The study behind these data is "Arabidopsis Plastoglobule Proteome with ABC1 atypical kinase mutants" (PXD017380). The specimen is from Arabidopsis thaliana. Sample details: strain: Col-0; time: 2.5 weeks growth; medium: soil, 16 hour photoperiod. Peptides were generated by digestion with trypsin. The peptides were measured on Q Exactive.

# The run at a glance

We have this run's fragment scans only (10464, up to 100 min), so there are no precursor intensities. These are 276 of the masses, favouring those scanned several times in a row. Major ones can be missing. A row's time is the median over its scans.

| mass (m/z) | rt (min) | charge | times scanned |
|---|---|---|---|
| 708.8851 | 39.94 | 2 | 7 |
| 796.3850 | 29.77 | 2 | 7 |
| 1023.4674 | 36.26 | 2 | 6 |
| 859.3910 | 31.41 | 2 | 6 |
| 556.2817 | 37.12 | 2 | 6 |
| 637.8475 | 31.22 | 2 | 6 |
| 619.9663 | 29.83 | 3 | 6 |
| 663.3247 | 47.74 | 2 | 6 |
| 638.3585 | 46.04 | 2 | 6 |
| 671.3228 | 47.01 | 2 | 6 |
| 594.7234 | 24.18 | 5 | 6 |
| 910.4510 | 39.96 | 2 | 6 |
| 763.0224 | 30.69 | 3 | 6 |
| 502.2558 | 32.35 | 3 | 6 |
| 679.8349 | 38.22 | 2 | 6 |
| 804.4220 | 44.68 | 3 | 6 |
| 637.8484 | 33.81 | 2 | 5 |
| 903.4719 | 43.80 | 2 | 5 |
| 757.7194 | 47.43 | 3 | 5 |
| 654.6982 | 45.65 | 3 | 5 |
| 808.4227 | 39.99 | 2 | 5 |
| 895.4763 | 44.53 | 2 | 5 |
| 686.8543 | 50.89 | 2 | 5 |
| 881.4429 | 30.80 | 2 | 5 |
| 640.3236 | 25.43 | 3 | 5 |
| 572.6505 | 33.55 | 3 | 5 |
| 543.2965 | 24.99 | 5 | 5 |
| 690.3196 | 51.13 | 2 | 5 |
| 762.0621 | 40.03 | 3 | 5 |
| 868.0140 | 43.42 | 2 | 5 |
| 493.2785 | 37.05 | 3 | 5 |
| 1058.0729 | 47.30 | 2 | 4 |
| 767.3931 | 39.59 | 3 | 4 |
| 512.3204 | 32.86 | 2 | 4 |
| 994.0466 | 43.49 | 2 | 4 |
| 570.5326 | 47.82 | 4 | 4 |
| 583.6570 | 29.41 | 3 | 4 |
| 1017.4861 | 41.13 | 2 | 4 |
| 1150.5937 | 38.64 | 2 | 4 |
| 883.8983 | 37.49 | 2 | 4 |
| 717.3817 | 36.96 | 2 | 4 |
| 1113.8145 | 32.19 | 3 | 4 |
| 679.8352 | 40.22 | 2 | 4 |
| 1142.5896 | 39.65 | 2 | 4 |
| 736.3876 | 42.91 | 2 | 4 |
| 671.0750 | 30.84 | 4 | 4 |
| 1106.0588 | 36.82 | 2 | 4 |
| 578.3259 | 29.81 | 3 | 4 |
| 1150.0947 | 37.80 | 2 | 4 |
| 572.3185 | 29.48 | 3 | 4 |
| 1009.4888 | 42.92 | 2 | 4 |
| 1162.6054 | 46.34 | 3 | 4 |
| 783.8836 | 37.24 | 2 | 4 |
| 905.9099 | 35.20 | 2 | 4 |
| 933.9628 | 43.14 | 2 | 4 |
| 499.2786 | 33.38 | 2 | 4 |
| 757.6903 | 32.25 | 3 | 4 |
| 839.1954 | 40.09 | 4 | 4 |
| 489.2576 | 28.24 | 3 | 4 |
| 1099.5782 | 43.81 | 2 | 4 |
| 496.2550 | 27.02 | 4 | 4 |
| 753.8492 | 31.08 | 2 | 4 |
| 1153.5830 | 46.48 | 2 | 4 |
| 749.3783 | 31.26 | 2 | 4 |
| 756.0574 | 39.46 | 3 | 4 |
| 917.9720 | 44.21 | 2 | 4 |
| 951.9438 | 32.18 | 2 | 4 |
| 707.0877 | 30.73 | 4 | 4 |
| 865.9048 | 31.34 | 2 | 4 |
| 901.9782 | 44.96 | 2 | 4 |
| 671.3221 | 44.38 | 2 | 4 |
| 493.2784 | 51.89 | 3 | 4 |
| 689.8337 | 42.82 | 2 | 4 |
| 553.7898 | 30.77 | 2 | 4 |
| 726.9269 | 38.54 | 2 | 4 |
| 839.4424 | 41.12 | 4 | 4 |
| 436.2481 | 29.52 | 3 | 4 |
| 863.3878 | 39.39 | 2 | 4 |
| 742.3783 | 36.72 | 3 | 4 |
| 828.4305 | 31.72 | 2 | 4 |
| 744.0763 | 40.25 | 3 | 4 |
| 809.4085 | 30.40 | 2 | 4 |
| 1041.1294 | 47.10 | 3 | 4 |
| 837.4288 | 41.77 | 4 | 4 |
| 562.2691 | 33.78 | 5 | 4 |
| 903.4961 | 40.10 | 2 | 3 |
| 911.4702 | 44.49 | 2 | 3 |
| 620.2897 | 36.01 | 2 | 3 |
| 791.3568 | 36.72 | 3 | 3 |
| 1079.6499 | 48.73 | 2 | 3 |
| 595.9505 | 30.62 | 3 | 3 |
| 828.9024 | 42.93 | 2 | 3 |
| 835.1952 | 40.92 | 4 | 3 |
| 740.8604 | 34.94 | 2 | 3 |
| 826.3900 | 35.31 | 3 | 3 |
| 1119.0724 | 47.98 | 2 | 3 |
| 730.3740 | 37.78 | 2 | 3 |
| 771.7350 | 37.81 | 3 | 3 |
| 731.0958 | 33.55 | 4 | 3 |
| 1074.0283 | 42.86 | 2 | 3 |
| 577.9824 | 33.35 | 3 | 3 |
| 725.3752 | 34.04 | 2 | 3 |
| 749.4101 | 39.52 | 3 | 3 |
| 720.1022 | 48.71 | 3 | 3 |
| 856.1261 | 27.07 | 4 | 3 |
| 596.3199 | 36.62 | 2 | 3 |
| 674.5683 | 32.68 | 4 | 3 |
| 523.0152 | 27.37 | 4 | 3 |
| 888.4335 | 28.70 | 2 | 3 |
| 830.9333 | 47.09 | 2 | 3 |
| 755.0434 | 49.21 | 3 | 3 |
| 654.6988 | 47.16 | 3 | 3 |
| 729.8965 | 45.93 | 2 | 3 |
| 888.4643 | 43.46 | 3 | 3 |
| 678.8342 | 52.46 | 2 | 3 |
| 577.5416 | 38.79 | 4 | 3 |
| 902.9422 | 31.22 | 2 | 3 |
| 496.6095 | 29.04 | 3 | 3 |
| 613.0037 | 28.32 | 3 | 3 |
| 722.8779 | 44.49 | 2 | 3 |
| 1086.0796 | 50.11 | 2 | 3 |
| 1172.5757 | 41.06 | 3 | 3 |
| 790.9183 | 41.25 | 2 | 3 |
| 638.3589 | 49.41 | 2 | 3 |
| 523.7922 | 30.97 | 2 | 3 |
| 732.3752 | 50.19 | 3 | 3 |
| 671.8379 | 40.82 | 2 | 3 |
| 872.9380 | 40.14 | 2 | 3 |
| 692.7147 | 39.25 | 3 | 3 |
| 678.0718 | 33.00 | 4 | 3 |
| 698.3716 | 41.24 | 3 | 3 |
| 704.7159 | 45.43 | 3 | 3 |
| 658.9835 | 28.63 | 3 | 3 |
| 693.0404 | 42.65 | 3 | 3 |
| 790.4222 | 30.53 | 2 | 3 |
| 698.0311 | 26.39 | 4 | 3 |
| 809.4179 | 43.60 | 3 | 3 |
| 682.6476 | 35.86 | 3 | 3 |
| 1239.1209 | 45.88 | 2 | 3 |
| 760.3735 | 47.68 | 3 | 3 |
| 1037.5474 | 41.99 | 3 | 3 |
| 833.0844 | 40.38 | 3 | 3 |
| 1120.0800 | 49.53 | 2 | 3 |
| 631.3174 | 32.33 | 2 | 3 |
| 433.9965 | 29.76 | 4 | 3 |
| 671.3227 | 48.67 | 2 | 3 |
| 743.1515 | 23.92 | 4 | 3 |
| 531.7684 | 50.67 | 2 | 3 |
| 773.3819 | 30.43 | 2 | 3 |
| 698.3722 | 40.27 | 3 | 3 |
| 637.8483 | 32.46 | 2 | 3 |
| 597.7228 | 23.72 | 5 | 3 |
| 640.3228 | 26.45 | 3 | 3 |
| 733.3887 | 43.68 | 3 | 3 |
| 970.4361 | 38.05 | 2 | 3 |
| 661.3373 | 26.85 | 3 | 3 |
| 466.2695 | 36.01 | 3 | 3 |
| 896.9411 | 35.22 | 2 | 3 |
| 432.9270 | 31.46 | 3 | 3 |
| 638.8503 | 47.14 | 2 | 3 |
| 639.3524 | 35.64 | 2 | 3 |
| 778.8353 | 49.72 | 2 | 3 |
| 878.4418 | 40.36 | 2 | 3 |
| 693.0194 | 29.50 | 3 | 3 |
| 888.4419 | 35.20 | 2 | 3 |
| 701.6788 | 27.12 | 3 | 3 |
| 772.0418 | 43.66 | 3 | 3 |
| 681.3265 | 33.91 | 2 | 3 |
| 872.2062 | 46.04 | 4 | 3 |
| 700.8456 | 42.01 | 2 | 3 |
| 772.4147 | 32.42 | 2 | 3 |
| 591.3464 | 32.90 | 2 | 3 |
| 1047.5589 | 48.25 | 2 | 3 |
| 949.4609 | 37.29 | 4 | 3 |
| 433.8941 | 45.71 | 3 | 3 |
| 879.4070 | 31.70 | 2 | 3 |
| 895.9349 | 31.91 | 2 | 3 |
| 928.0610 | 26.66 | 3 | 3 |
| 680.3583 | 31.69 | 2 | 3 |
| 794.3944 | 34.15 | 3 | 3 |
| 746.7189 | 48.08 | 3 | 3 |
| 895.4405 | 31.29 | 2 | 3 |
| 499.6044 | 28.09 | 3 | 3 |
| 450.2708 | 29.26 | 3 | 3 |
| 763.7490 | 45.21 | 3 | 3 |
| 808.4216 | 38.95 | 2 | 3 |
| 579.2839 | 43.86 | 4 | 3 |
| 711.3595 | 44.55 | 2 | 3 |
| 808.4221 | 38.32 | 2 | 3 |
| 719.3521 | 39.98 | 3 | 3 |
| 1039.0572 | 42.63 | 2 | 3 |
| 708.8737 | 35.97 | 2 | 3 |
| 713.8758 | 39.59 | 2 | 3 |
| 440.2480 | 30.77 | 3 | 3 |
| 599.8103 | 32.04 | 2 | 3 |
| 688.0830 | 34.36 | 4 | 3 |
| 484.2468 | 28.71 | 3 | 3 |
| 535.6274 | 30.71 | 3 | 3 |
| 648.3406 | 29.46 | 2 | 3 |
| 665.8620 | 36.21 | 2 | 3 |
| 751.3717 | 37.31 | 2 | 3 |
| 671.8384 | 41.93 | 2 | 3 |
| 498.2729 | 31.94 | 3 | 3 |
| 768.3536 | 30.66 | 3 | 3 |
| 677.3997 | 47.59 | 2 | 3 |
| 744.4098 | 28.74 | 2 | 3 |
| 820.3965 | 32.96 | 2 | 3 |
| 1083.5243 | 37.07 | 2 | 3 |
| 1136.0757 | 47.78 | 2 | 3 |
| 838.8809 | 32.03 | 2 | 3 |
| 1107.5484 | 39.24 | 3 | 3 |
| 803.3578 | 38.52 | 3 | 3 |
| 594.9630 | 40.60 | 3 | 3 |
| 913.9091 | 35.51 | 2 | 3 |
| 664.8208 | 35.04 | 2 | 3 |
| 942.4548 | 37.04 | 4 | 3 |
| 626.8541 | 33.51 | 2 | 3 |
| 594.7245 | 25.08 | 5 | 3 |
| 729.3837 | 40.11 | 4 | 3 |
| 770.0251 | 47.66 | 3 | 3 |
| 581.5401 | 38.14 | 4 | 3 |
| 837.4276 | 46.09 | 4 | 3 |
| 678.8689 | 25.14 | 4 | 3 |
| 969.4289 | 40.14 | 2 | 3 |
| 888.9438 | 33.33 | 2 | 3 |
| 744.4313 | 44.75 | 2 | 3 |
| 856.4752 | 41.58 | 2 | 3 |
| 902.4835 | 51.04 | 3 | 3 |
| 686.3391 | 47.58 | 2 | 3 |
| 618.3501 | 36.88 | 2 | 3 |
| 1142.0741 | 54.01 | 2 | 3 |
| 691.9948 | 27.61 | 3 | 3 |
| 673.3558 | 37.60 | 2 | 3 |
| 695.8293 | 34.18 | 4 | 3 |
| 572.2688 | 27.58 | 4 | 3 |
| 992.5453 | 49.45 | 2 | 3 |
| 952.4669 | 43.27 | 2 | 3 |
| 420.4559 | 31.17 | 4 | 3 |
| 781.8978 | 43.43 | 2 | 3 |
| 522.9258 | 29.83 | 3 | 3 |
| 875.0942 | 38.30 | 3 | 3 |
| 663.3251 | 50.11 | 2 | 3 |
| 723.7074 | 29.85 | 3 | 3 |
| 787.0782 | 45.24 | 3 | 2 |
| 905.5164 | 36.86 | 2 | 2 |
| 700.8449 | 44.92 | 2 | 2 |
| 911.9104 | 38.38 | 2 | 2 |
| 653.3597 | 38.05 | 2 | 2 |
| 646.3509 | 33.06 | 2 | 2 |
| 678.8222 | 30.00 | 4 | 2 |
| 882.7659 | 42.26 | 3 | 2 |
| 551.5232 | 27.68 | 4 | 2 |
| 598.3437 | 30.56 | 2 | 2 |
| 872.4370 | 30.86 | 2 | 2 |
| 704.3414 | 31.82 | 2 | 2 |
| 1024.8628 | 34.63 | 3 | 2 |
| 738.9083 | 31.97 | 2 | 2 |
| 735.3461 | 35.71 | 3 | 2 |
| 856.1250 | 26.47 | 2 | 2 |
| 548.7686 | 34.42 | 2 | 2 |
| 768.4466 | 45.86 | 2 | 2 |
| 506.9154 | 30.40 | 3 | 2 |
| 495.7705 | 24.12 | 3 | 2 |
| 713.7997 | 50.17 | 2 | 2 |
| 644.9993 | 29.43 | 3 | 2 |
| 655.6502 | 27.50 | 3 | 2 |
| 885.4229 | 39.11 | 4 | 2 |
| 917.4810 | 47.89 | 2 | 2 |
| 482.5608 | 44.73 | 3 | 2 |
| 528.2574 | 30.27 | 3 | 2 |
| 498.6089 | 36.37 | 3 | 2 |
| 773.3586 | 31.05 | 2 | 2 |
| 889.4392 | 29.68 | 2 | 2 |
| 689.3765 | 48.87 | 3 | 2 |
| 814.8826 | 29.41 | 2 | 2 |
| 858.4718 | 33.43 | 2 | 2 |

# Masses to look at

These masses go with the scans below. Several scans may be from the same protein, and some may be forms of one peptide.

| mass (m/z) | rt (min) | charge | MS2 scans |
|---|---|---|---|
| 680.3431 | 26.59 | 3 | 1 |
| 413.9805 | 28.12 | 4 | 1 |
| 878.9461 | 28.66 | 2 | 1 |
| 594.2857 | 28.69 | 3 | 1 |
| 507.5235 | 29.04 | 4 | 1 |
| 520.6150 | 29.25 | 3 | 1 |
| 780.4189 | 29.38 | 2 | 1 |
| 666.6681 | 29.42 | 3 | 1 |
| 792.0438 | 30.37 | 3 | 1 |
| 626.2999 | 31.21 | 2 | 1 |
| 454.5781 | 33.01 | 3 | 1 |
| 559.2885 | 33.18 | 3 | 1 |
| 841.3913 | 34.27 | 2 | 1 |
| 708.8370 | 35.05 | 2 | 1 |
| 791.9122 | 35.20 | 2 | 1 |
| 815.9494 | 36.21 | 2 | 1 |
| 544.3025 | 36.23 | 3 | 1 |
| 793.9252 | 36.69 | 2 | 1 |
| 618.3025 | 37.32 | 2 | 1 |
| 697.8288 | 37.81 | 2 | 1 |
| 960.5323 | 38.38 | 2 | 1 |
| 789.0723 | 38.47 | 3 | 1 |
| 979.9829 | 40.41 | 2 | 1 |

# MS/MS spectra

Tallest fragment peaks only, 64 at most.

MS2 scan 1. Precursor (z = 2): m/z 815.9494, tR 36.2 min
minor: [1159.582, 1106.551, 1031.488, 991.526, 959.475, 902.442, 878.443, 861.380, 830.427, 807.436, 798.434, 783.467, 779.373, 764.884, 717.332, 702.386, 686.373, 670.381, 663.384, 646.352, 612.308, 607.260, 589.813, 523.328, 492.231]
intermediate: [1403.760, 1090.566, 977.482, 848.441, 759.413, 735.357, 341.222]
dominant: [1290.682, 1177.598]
Sequence: INLLSLELKDSEEK 99%
Explained peaks: {"341.222": "b3", "492.231": "y4", "523.328": "b5-H2O", "607.260": "y5", "702.386": "y12^2", "735.357": "y6", "759.413": "y13^2", "783.467": "b7", "807.436": "p-NH3^2", "830.427": "y7-H2O", "848.441": "y7", "959.475": "y8-H2O", "977.482": "y8", "1090.566": "y9", "1159.582": "y10-H2O", "1177.598": "y10", "1290.682": "y11", "1403.760": "y12"}

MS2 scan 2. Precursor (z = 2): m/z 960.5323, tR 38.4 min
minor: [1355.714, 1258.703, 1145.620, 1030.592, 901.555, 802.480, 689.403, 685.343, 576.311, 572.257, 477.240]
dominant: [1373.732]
Sequence: none found

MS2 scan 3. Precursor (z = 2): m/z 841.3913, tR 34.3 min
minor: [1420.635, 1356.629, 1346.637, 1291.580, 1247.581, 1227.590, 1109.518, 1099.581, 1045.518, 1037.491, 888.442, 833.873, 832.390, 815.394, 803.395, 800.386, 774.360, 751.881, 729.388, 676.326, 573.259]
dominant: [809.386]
Sequence: DRVSDLETM[Oxidation]LDESR 90%
Explained peaks: {"573.259": "b5", "803.395": "y7-CH4SO", "815.394": "b7", "832.390": "p-H2O^2", "1045.518": "y9-CH4SO", "1109.518": "y9", "1227.590": "b11-CH4SO", "1247.581": "y11-CH4SO", "1291.580": "b11", "1356.629": "b12-CH4SO", "1420.635": "b12"}

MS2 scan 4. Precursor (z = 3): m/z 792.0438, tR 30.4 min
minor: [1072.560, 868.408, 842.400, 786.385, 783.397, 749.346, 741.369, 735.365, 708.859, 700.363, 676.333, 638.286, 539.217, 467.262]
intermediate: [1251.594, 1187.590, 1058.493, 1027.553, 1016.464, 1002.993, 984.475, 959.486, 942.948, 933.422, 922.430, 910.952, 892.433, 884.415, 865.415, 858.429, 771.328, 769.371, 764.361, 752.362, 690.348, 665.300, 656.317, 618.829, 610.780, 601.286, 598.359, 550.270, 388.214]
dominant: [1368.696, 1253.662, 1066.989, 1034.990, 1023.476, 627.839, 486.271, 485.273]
Sequence: IQTM[Oxidation]TTSDTKDITGTVDEVM[Oxidation]R 99%
Explained peaks: {"486.271": "y4-CH4SO", "550.270": "y4", "610.780": "b11-H2O^2", "665.300": "y5", "676.333": "b12^2", "690.348": "y12^2", "700.363": "y6-CH4SO", "764.361": "y6", "858.429": "y8-CH4SO", "865.415": "y7", "892.433": "y16^2", "910.952": "y17-CH4SO^2", "922.430": "y8", "942.948": "y17^2", "959.486": "y9-CH4SO", "984.475": "y18-CH4SO^2", "1016.464": "y18^2", "1023.476": "y9", "1034.990": "y19-CH4SO^2", "1058.493": "y19-NH3^2", "1066.989": "y19^2", "1072.560": "y10-CH4SO", "1187.590": "y11-CH4SO", "1251.594": "y11"}

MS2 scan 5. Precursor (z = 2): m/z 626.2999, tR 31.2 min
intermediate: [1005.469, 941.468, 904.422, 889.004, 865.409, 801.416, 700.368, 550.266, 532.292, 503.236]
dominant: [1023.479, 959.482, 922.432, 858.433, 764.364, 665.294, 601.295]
Relative to scan 4, this peptide measures about 1122.52 Da lighter. Recurring here: that scan's y4, y5, y6, y7, y8 and y9.
Sequence: DITGTVDEVM[Oxidation]R 99%
Explained peaks: {"503.236": "y9-H2O^2", "550.266": "y4", "601.295": "y5-CH4SO", "665.294": "y5", "700.368": "y6-CH4SO", "764.364": "y6", "801.416": "y7-CH4SO", "858.433": "y8-CH4SO", "865.409": "y7", "904.422": "y8-H2O", "922.432": "y8", "959.482": "y9-CH4SO", "1005.469": "y9-H2O", "1023.479": "y9"}

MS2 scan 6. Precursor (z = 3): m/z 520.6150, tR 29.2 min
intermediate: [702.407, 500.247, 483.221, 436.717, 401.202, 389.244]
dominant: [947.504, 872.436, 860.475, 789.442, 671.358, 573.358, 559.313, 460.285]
Sequence: QKNEISASELALEK 99%
Explained peaks: {"389.244": "y3", "401.202": "int EISA", "460.285": "y4", "483.221": "b4-NH3", "500.247": "b4", "573.358": "y5", "702.407": "y6", "789.442": "y7", "860.475": "y8", "947.504": "y9"}

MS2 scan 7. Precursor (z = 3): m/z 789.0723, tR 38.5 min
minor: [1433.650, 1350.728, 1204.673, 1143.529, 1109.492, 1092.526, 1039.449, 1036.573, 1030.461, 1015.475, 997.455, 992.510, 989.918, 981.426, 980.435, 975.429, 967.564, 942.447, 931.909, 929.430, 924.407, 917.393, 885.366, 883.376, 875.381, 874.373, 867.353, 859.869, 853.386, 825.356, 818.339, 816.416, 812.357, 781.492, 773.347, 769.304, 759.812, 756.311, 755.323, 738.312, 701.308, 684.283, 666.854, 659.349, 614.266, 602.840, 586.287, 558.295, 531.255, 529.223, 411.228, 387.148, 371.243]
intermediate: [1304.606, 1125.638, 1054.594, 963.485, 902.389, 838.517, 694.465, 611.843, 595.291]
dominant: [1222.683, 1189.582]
Sequence: SNQGSDLAELQPASEGSPLLVPR 99%
Explained peaks: {"371.243": "y3", "602.840": "y12-H2O^2", "611.843": "y12^2", "694.465": "y6", "755.323": "b8-H2O", "756.311": "b8-NH3", "773.347": "b8", "781.492": "y7", "838.517": "y8", "885.366": "b9-NH3", "902.389": "b9", "967.564": "y9", "997.455": "b10-H2O", "1015.475": "b10", "1036.573": "y10-H2O", "1054.594": "y10", "1125.638": "y11", "1143.529": "b11", "1204.673": "y12-H2O", "1222.683": "y12", "1350.728": "y13"}

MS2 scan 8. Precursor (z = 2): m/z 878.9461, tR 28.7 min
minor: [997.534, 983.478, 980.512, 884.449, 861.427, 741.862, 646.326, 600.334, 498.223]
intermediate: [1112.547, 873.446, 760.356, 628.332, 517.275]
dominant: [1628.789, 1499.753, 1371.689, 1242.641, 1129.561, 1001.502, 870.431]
Sequence: KEQEIQQLNENLDR 99%
Explained peaks: {"498.223": "b4-NH3", "517.275": "y4", "600.334": "a5", "628.332": "b5", "741.862": "y12-NH3^2", "760.356": "y6", "870.431": "p-NH3^2", "873.446": "y7", "884.449": "b7", "980.512": "b8-NH3", "997.534": "b8", "1001.502": "y8", "1112.547": "y9-NH3", "1129.561": "y9", "1242.641": "y10", "1371.689": "y11", "1499.753": "y12", "1628.789": "y13"}

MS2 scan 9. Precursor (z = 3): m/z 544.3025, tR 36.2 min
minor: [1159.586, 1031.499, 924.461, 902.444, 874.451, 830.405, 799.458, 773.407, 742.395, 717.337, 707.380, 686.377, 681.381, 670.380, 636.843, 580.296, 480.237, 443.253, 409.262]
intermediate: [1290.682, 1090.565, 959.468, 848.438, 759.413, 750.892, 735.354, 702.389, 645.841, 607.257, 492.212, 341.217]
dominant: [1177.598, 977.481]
Same neutral mass as scan 1, at another charge and at about the same time. Recurring here: scan 1's y6, y7, y8, y9, y10, y11, y12^2 and y13^2.
Sequence: INLLSLELKDSEEK 99%
Explained peaks: {"341.217": "b3", "443.253": "int LSLE", "480.237": "y8-H2O^2", "580.296": "y10-H2O^2", "607.257": "y5", "636.843": "y11-H2O^2", "645.841": "y11^2", "702.389": "y12^2", "717.337": "y6-H2O", "735.354": "y6", "750.892": "y13-NH3^2", "759.413": "y13^2", "848.438": "y7", "959.468": "y8-H2O", "977.481": "y8", "1090.565": "y9", "1159.586": "y10-H2O", "1177.598": "y10", "1290.682": "y11"}

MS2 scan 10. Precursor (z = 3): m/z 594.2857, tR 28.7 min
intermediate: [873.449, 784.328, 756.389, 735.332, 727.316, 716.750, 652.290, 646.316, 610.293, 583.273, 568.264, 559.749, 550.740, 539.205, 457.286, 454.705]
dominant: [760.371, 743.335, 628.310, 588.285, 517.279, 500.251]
Sequence: KEQEIQQLNENLDR + an aluminium ion in place of three protons (+23.958 Da) (site open) 40%
Explained peaks: {"454.705": "b7^2", "500.251": "y4-NH3", "517.279": "y4", "539.205": "b4", "559.749": "b9-NH3^2", "568.264": "b9^2", "588.285": "p-H2O^3", "628.310": "y5-H2O", "646.316": "y5", "652.290": "b5", "743.335": "y6-NH3", "760.371": "y6", "873.449": "y7"}

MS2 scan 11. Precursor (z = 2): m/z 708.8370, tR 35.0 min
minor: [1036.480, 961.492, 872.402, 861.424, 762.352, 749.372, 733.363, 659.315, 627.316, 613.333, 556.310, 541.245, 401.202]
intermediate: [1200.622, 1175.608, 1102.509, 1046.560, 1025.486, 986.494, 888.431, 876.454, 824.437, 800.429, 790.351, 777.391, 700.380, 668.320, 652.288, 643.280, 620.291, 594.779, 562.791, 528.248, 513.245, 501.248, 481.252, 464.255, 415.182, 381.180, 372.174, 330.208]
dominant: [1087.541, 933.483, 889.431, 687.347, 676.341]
Sequence: LDYHNFVFSM[Oxidation]K 99%
Explained peaks: {"381.180": "y3", "513.245": "y8^2", "528.248": "y4", "594.779": "y9^2", "620.291": "y10-CH4SO^2", "627.316": "y5", "643.280": "b5", "652.288": "y10^2", "762.352": "a6", "790.351": "b6", "861.424": "a7", "872.402": "b7-NH3", "888.431": "y7", "889.431": "b7", "961.492": "y8-CH4SO", "1025.486": "y8", "1036.480": "b8"}

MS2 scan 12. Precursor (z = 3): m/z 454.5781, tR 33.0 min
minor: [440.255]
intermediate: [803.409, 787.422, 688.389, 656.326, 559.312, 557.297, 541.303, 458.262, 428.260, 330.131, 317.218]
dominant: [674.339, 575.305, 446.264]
Sequence: KSLETDLEEAVK 99%
Explained peaks: {"317.218": "y3", "330.131": "int EEA", "440.255": "b4-H2O", "446.264": "y4", "458.262": "b4", "541.303": "b5-H2O", "557.297": "y5-H2O", "559.312": "b5", "575.305": "y5", "656.326": "b6-H2O", "674.339": "b6", "688.389": "y6", "787.422": "b7", "803.409": "y7"}

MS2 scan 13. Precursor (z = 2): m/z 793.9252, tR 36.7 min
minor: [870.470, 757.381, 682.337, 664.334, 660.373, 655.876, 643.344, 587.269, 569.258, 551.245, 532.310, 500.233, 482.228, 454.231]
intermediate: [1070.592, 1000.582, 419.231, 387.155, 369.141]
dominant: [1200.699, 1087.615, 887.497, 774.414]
Sequence: EEQLSLINQLNSAK 99%
Explained peaks: {"369.141": "b3-H2O", "387.155": "b3", "482.228": "b4-H2O", "500.233": "b4", "532.310": "y5", "569.258": "b5-H2O", "587.269": "b5", "643.344": "y6-NH3", "655.876": "y12-H2O^2", "660.373": "y6", "682.337": "b6-H2O", "757.381": "y7-NH3", "774.414": "y7", "870.470": "y8-NH3", "887.497": "y8", "1000.582": "y9", "1070.592": "y10-NH3", "1087.615": "y10", "1200.699": "y11"}

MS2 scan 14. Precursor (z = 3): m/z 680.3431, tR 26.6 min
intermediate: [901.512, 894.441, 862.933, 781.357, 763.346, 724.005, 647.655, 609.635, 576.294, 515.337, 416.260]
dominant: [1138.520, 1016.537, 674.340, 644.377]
Sequence: VNTH[Carbamidomethyl]ASNLEDEKEVLQR 70%
Explained peaks: {"416.260": "y3", "515.337": "y4", "644.377": "y5", "674.340": "p-H2O^3", "763.346": "b7-H2O", "781.357": "b7", "862.933": "y14^2", "894.441": "b8", "901.512": "y7", "1016.537": "y8", "1138.520": "b10"}

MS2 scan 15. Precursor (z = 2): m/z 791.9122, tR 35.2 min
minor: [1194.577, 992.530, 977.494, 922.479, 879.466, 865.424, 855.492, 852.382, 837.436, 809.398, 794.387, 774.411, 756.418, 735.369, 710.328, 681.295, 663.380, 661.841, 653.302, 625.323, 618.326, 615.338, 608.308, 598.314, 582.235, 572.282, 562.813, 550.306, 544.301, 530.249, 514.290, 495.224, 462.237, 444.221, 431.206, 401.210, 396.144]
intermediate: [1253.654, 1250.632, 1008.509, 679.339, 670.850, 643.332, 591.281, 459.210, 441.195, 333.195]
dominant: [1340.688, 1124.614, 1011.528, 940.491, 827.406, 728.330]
Sequence: LESELAIVHEEWK 99%
Explained peaks: {"333.195": "y2", "441.195": "b4-H2O", "444.221": "y3-H2O", "459.210": "b4", "462.237": "y3", "495.224": "int VHEE", "562.813": "y9^2", "582.235": "int HEEW", "591.281": "y4", "615.338": "a6", "618.326": "y10-H2O^2", "625.323": "b6-H2O", "643.332": "b6", "661.841": "y11-H2O^2", "670.850": "y11^2", "710.328": "y5-H2O", "728.330": "y5", "735.369": "y12^2", "756.418": "b7", "809.398": "y6-H2O", "827.406": "y6", "855.492": "b8", "922.479": "y7-H2O", "940.491": "y7", "1011.528": "y8", "1124.614": "y9", "1250.632": "b11", "1253.654": "y10", "1340.688": "y11"}

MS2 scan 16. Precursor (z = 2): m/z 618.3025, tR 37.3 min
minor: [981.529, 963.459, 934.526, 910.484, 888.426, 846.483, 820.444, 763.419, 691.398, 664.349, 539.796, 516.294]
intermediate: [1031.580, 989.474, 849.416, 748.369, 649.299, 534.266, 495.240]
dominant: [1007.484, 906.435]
Compared with scan 5, the neutral mass is about 15.99 Da lighter. Shifted by that mass: that scan's y4 to 534.266, y5 to 649.299, y6 to 748.369, y7 to 849.416, y8 to 906.435.
Sequence: DITGTVDEVMR 99%
Explained peaks: {"495.240": "y9-H2O^2", "534.266": "y4", "649.299": "y5", "748.369": "y6", "849.416": "y7", "888.426": "y8-H2O", "906.435": "y8", "989.474": "y9-H2O", "1007.484": "y9"}

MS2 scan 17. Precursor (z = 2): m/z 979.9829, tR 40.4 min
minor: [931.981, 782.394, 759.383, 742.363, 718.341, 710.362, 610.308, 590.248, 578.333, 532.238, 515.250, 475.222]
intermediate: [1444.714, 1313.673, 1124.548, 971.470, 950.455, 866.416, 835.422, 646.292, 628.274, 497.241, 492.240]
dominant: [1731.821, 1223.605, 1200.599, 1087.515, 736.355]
Sequence: NIDATMILHDVPFTEDK 99%
Explained peaks: {"475.222": "int PFTE", "492.240": "y4", "497.241": "b5-H2O", "515.250": "b5", "590.248": "int PFTED", "628.274": "b6-H2O", "646.292": "b6", "718.341": "y6-H2O", "736.355": "y6", "759.383": "b7", "835.422": "y7", "866.416": "y15^2", "950.455": "y8", "971.470": "p-NH3^2", "1087.515": "y9", "1124.548": "b10", "1200.599": "y10", "1223.605": "b11", "1313.673": "y11", "1444.714": "y12", "1731.821": "y15"}

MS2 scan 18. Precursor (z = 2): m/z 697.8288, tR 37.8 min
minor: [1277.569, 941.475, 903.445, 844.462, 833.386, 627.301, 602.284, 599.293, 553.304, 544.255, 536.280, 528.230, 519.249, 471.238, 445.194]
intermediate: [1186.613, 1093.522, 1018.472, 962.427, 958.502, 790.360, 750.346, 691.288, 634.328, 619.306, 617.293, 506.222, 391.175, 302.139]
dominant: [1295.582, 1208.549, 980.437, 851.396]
Sequence: VSDLETMLDESR 99%
Explained peaks: {"302.139": "b3", "445.194": "int SDLE", "506.222": "y4", "602.284": "y5-NH3", "619.306": "y5", "627.301": "b6-H2O", "750.346": "y6", "833.386": "y7-H2O", "851.396": "y7", "962.427": "y8-H2O", "980.437": "y8", "1093.522": "y9", "1208.549": "y10", "1277.569": "y11-H2O", "1295.582": "y11"}
Likely co-fragmented peptide: KYLDNPLNIDLVGDQDEK/3 at m/z 697.02, with y6 691.288, y7 790.360, b7 844.462, y8 903.445, b8 958.502, y9 1018.472, b10 1186.613

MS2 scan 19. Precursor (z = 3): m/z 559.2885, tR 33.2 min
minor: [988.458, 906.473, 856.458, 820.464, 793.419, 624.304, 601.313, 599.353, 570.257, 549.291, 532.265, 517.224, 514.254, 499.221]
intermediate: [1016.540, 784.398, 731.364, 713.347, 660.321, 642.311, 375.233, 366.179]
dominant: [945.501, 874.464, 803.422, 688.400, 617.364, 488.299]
Sequence: LTSETQAAADAELISR 99%
Explained peaks: {"375.233": "y3", "514.254": "b5-H2O", "532.265": "b5", "599.353": "y5-H2O", "617.364": "y5", "642.311": "b6-H2O", "660.321": "b6", "688.400": "y6", "713.347": "b7-H2O", "731.364": "b7", "803.422": "y7", "856.458": "y8-H2O", "874.464": "y8", "945.501": "y9", "988.458": "b10", "1016.540": "y10"}

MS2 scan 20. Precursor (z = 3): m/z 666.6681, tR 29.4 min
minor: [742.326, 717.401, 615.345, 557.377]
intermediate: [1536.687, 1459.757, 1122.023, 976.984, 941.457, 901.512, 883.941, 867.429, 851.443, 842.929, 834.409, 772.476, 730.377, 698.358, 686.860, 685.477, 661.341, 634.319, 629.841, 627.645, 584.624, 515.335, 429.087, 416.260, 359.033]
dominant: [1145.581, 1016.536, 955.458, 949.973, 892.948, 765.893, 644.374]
Sequence: VNTH[Oxidation]ASNLEDEKEVLQR 70%
Explained peaks: {"416.260": "y3", "515.335": "y4", "629.841": "y10^2", "644.374": "y5", "686.860": "y11^2", "730.377": "y12^2", "742.326": "b13^2", "765.893": "y13^2", "772.476": "y6", "883.941": "y15-H2O^2", "892.948": "y15^2", "901.512": "y7", "941.457": "y16-NH3^2", "949.973": "y16^2", "1016.536": "y8", "1145.581": "y9", "1459.757": "y12"}

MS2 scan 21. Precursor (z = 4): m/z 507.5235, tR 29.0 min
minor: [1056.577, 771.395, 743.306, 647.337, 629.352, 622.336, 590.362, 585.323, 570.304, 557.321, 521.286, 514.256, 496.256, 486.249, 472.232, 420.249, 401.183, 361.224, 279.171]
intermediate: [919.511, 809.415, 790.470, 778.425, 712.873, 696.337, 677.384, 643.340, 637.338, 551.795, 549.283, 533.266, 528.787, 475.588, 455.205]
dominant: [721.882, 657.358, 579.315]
Sequence: VKDELEGVTHELKESSVK 99%
Explained peaks: {"420.249": "y4", "455.205": "b4-NH3", "472.232": "b4", "486.249": "b9^2", "528.787": "y9^2", "549.283": "y5", "570.304": "y10-H2O^2", "579.315": "y10^2", "585.323": "b5", "643.340": "y17^3", "657.358": "y12^2", "677.384": "y6", "712.873": "y13-H2O^2", "721.882": "y13^2", "771.395": "b7", "778.425": "y14^2", "790.470": "y7", "919.511": "y8", "1056.577": "y9"}

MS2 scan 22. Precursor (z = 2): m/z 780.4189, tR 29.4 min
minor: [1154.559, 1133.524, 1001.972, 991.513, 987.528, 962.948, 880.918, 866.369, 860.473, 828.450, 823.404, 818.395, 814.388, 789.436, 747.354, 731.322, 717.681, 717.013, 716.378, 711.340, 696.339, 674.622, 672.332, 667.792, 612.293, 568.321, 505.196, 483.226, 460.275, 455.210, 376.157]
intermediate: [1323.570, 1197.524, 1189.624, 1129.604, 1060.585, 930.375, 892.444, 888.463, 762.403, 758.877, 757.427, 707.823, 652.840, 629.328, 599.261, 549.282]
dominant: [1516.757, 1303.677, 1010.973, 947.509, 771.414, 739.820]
The same neutral mass as scan 6, in a different charge state and at about the same time. Shared peaks include scan 6's y4, y7, y8 and y9.
Sequence: QKNEISASELALEK 99%
Explained peaks: {"460.275": "y4", "483.226": "b4-NH3", "716.378": "y13^2", "771.414": "b7", "789.436": "y7", "860.473": "y8", "947.509": "y9", "1060.585": "y10", "1154.559": "b11-NH3", "1189.624": "y11", "1303.677": "y12"}

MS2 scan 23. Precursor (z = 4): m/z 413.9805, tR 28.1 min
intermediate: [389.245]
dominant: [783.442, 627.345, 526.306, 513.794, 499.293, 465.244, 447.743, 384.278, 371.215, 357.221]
Sequence: RVKDELEGVTHELK 99%
Explained peaks: {"371.215": "b6^2", "384.278": "b3", "389.245": "y3", "447.743": "y8-H2O^2", "465.244": "b12^3", "499.293": "b4", "513.794": "b9^2", "526.306": "y4", "627.345": "y5", "783.442": "y7"}

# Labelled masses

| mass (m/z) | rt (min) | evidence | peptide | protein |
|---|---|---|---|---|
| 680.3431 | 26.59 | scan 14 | VNTH[Carbamidomethyl]ASNLEDEKEVLQR (uncertain) | MFP1, if the peptide is right |
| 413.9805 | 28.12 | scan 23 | RVKDELEGVTHELK | MFP1 |
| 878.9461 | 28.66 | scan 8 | KEQEIQQLNENLDR | MFP1 |
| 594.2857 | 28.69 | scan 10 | KEQEIQQLNENLDR, carrying an aluminium ion in place of three protons (+23.958 Da) at an undetermined site (only a guess) | MFP1, if the peptide is right |
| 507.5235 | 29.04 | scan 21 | VKDELEGVTHELKESSVK | MFP1 |
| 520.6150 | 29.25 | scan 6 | QKNEISASELALEK | MFP1 |
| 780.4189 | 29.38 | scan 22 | QKNEISASELALEK | MFP1 |
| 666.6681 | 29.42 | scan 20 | VNTH[Oxidation]ASNLEDEKEVLQR (uncertain) | MFP1, if the peptide is right |
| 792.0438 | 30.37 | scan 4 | IQTM[Oxidation]TTSDTKDITGTVDEVM[Oxidation]R | ISPG |
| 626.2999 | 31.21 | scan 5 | DITGTVDEVM[Oxidation]R | ISPG |
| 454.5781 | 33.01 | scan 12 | KSLETDLEEAVK | MFP1 |
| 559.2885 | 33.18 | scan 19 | LTSETQAAADAELISR | MFP1 |
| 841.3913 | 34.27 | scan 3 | DRVSDLETM[Oxidation]LDESR | MFP1 |
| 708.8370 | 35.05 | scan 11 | LDYHNFVFSM[Oxidation]K | ISPG |
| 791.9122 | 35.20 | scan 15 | LESELAIVHEEWK | MFP1 |
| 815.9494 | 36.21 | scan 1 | INLLSLELKDSEEK | MFP1 |
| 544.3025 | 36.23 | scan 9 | INLLSLELKDSEEK | MFP1 |
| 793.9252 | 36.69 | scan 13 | EEQLSLINQLNSAK | MFP1 |
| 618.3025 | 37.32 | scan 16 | DITGTVDEVMR | ISPG |
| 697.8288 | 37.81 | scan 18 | VSDLETMLDESR | MFP1 |
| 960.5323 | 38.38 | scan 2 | not assigned | - |
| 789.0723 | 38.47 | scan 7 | SNQGSDLAELQPASEGSPLLVPR | ISPG |
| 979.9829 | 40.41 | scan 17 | NIDATMILHDVPFTEDK | ISPG |

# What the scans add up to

- Scans 1, 3, 6, 8, 9, 12, 13, 15, 18, 19, 21, 22 and 23: 11 peptides of MAR-binding filament-like protein 1 (MFP1, Q9LW85). These scans cover residues 199-212, 271-284, 374-403, 455-468, 474-486, 501-514, 519-537 and 588-599 of its 726 residues. Scans 10, 14 and 20 may belong here too.
- Scans 4, 5, 7, 11, 16 and 17: 5 peptides of 4-hydroxy-3-methylbut-2-en-1-yl diphosphate synthase (ferredoxin), chloroplastic (ISPG, F4K0E8). These scans cover residues 50-72, 105-125, 271-281 and 535-551 of its 741 residues.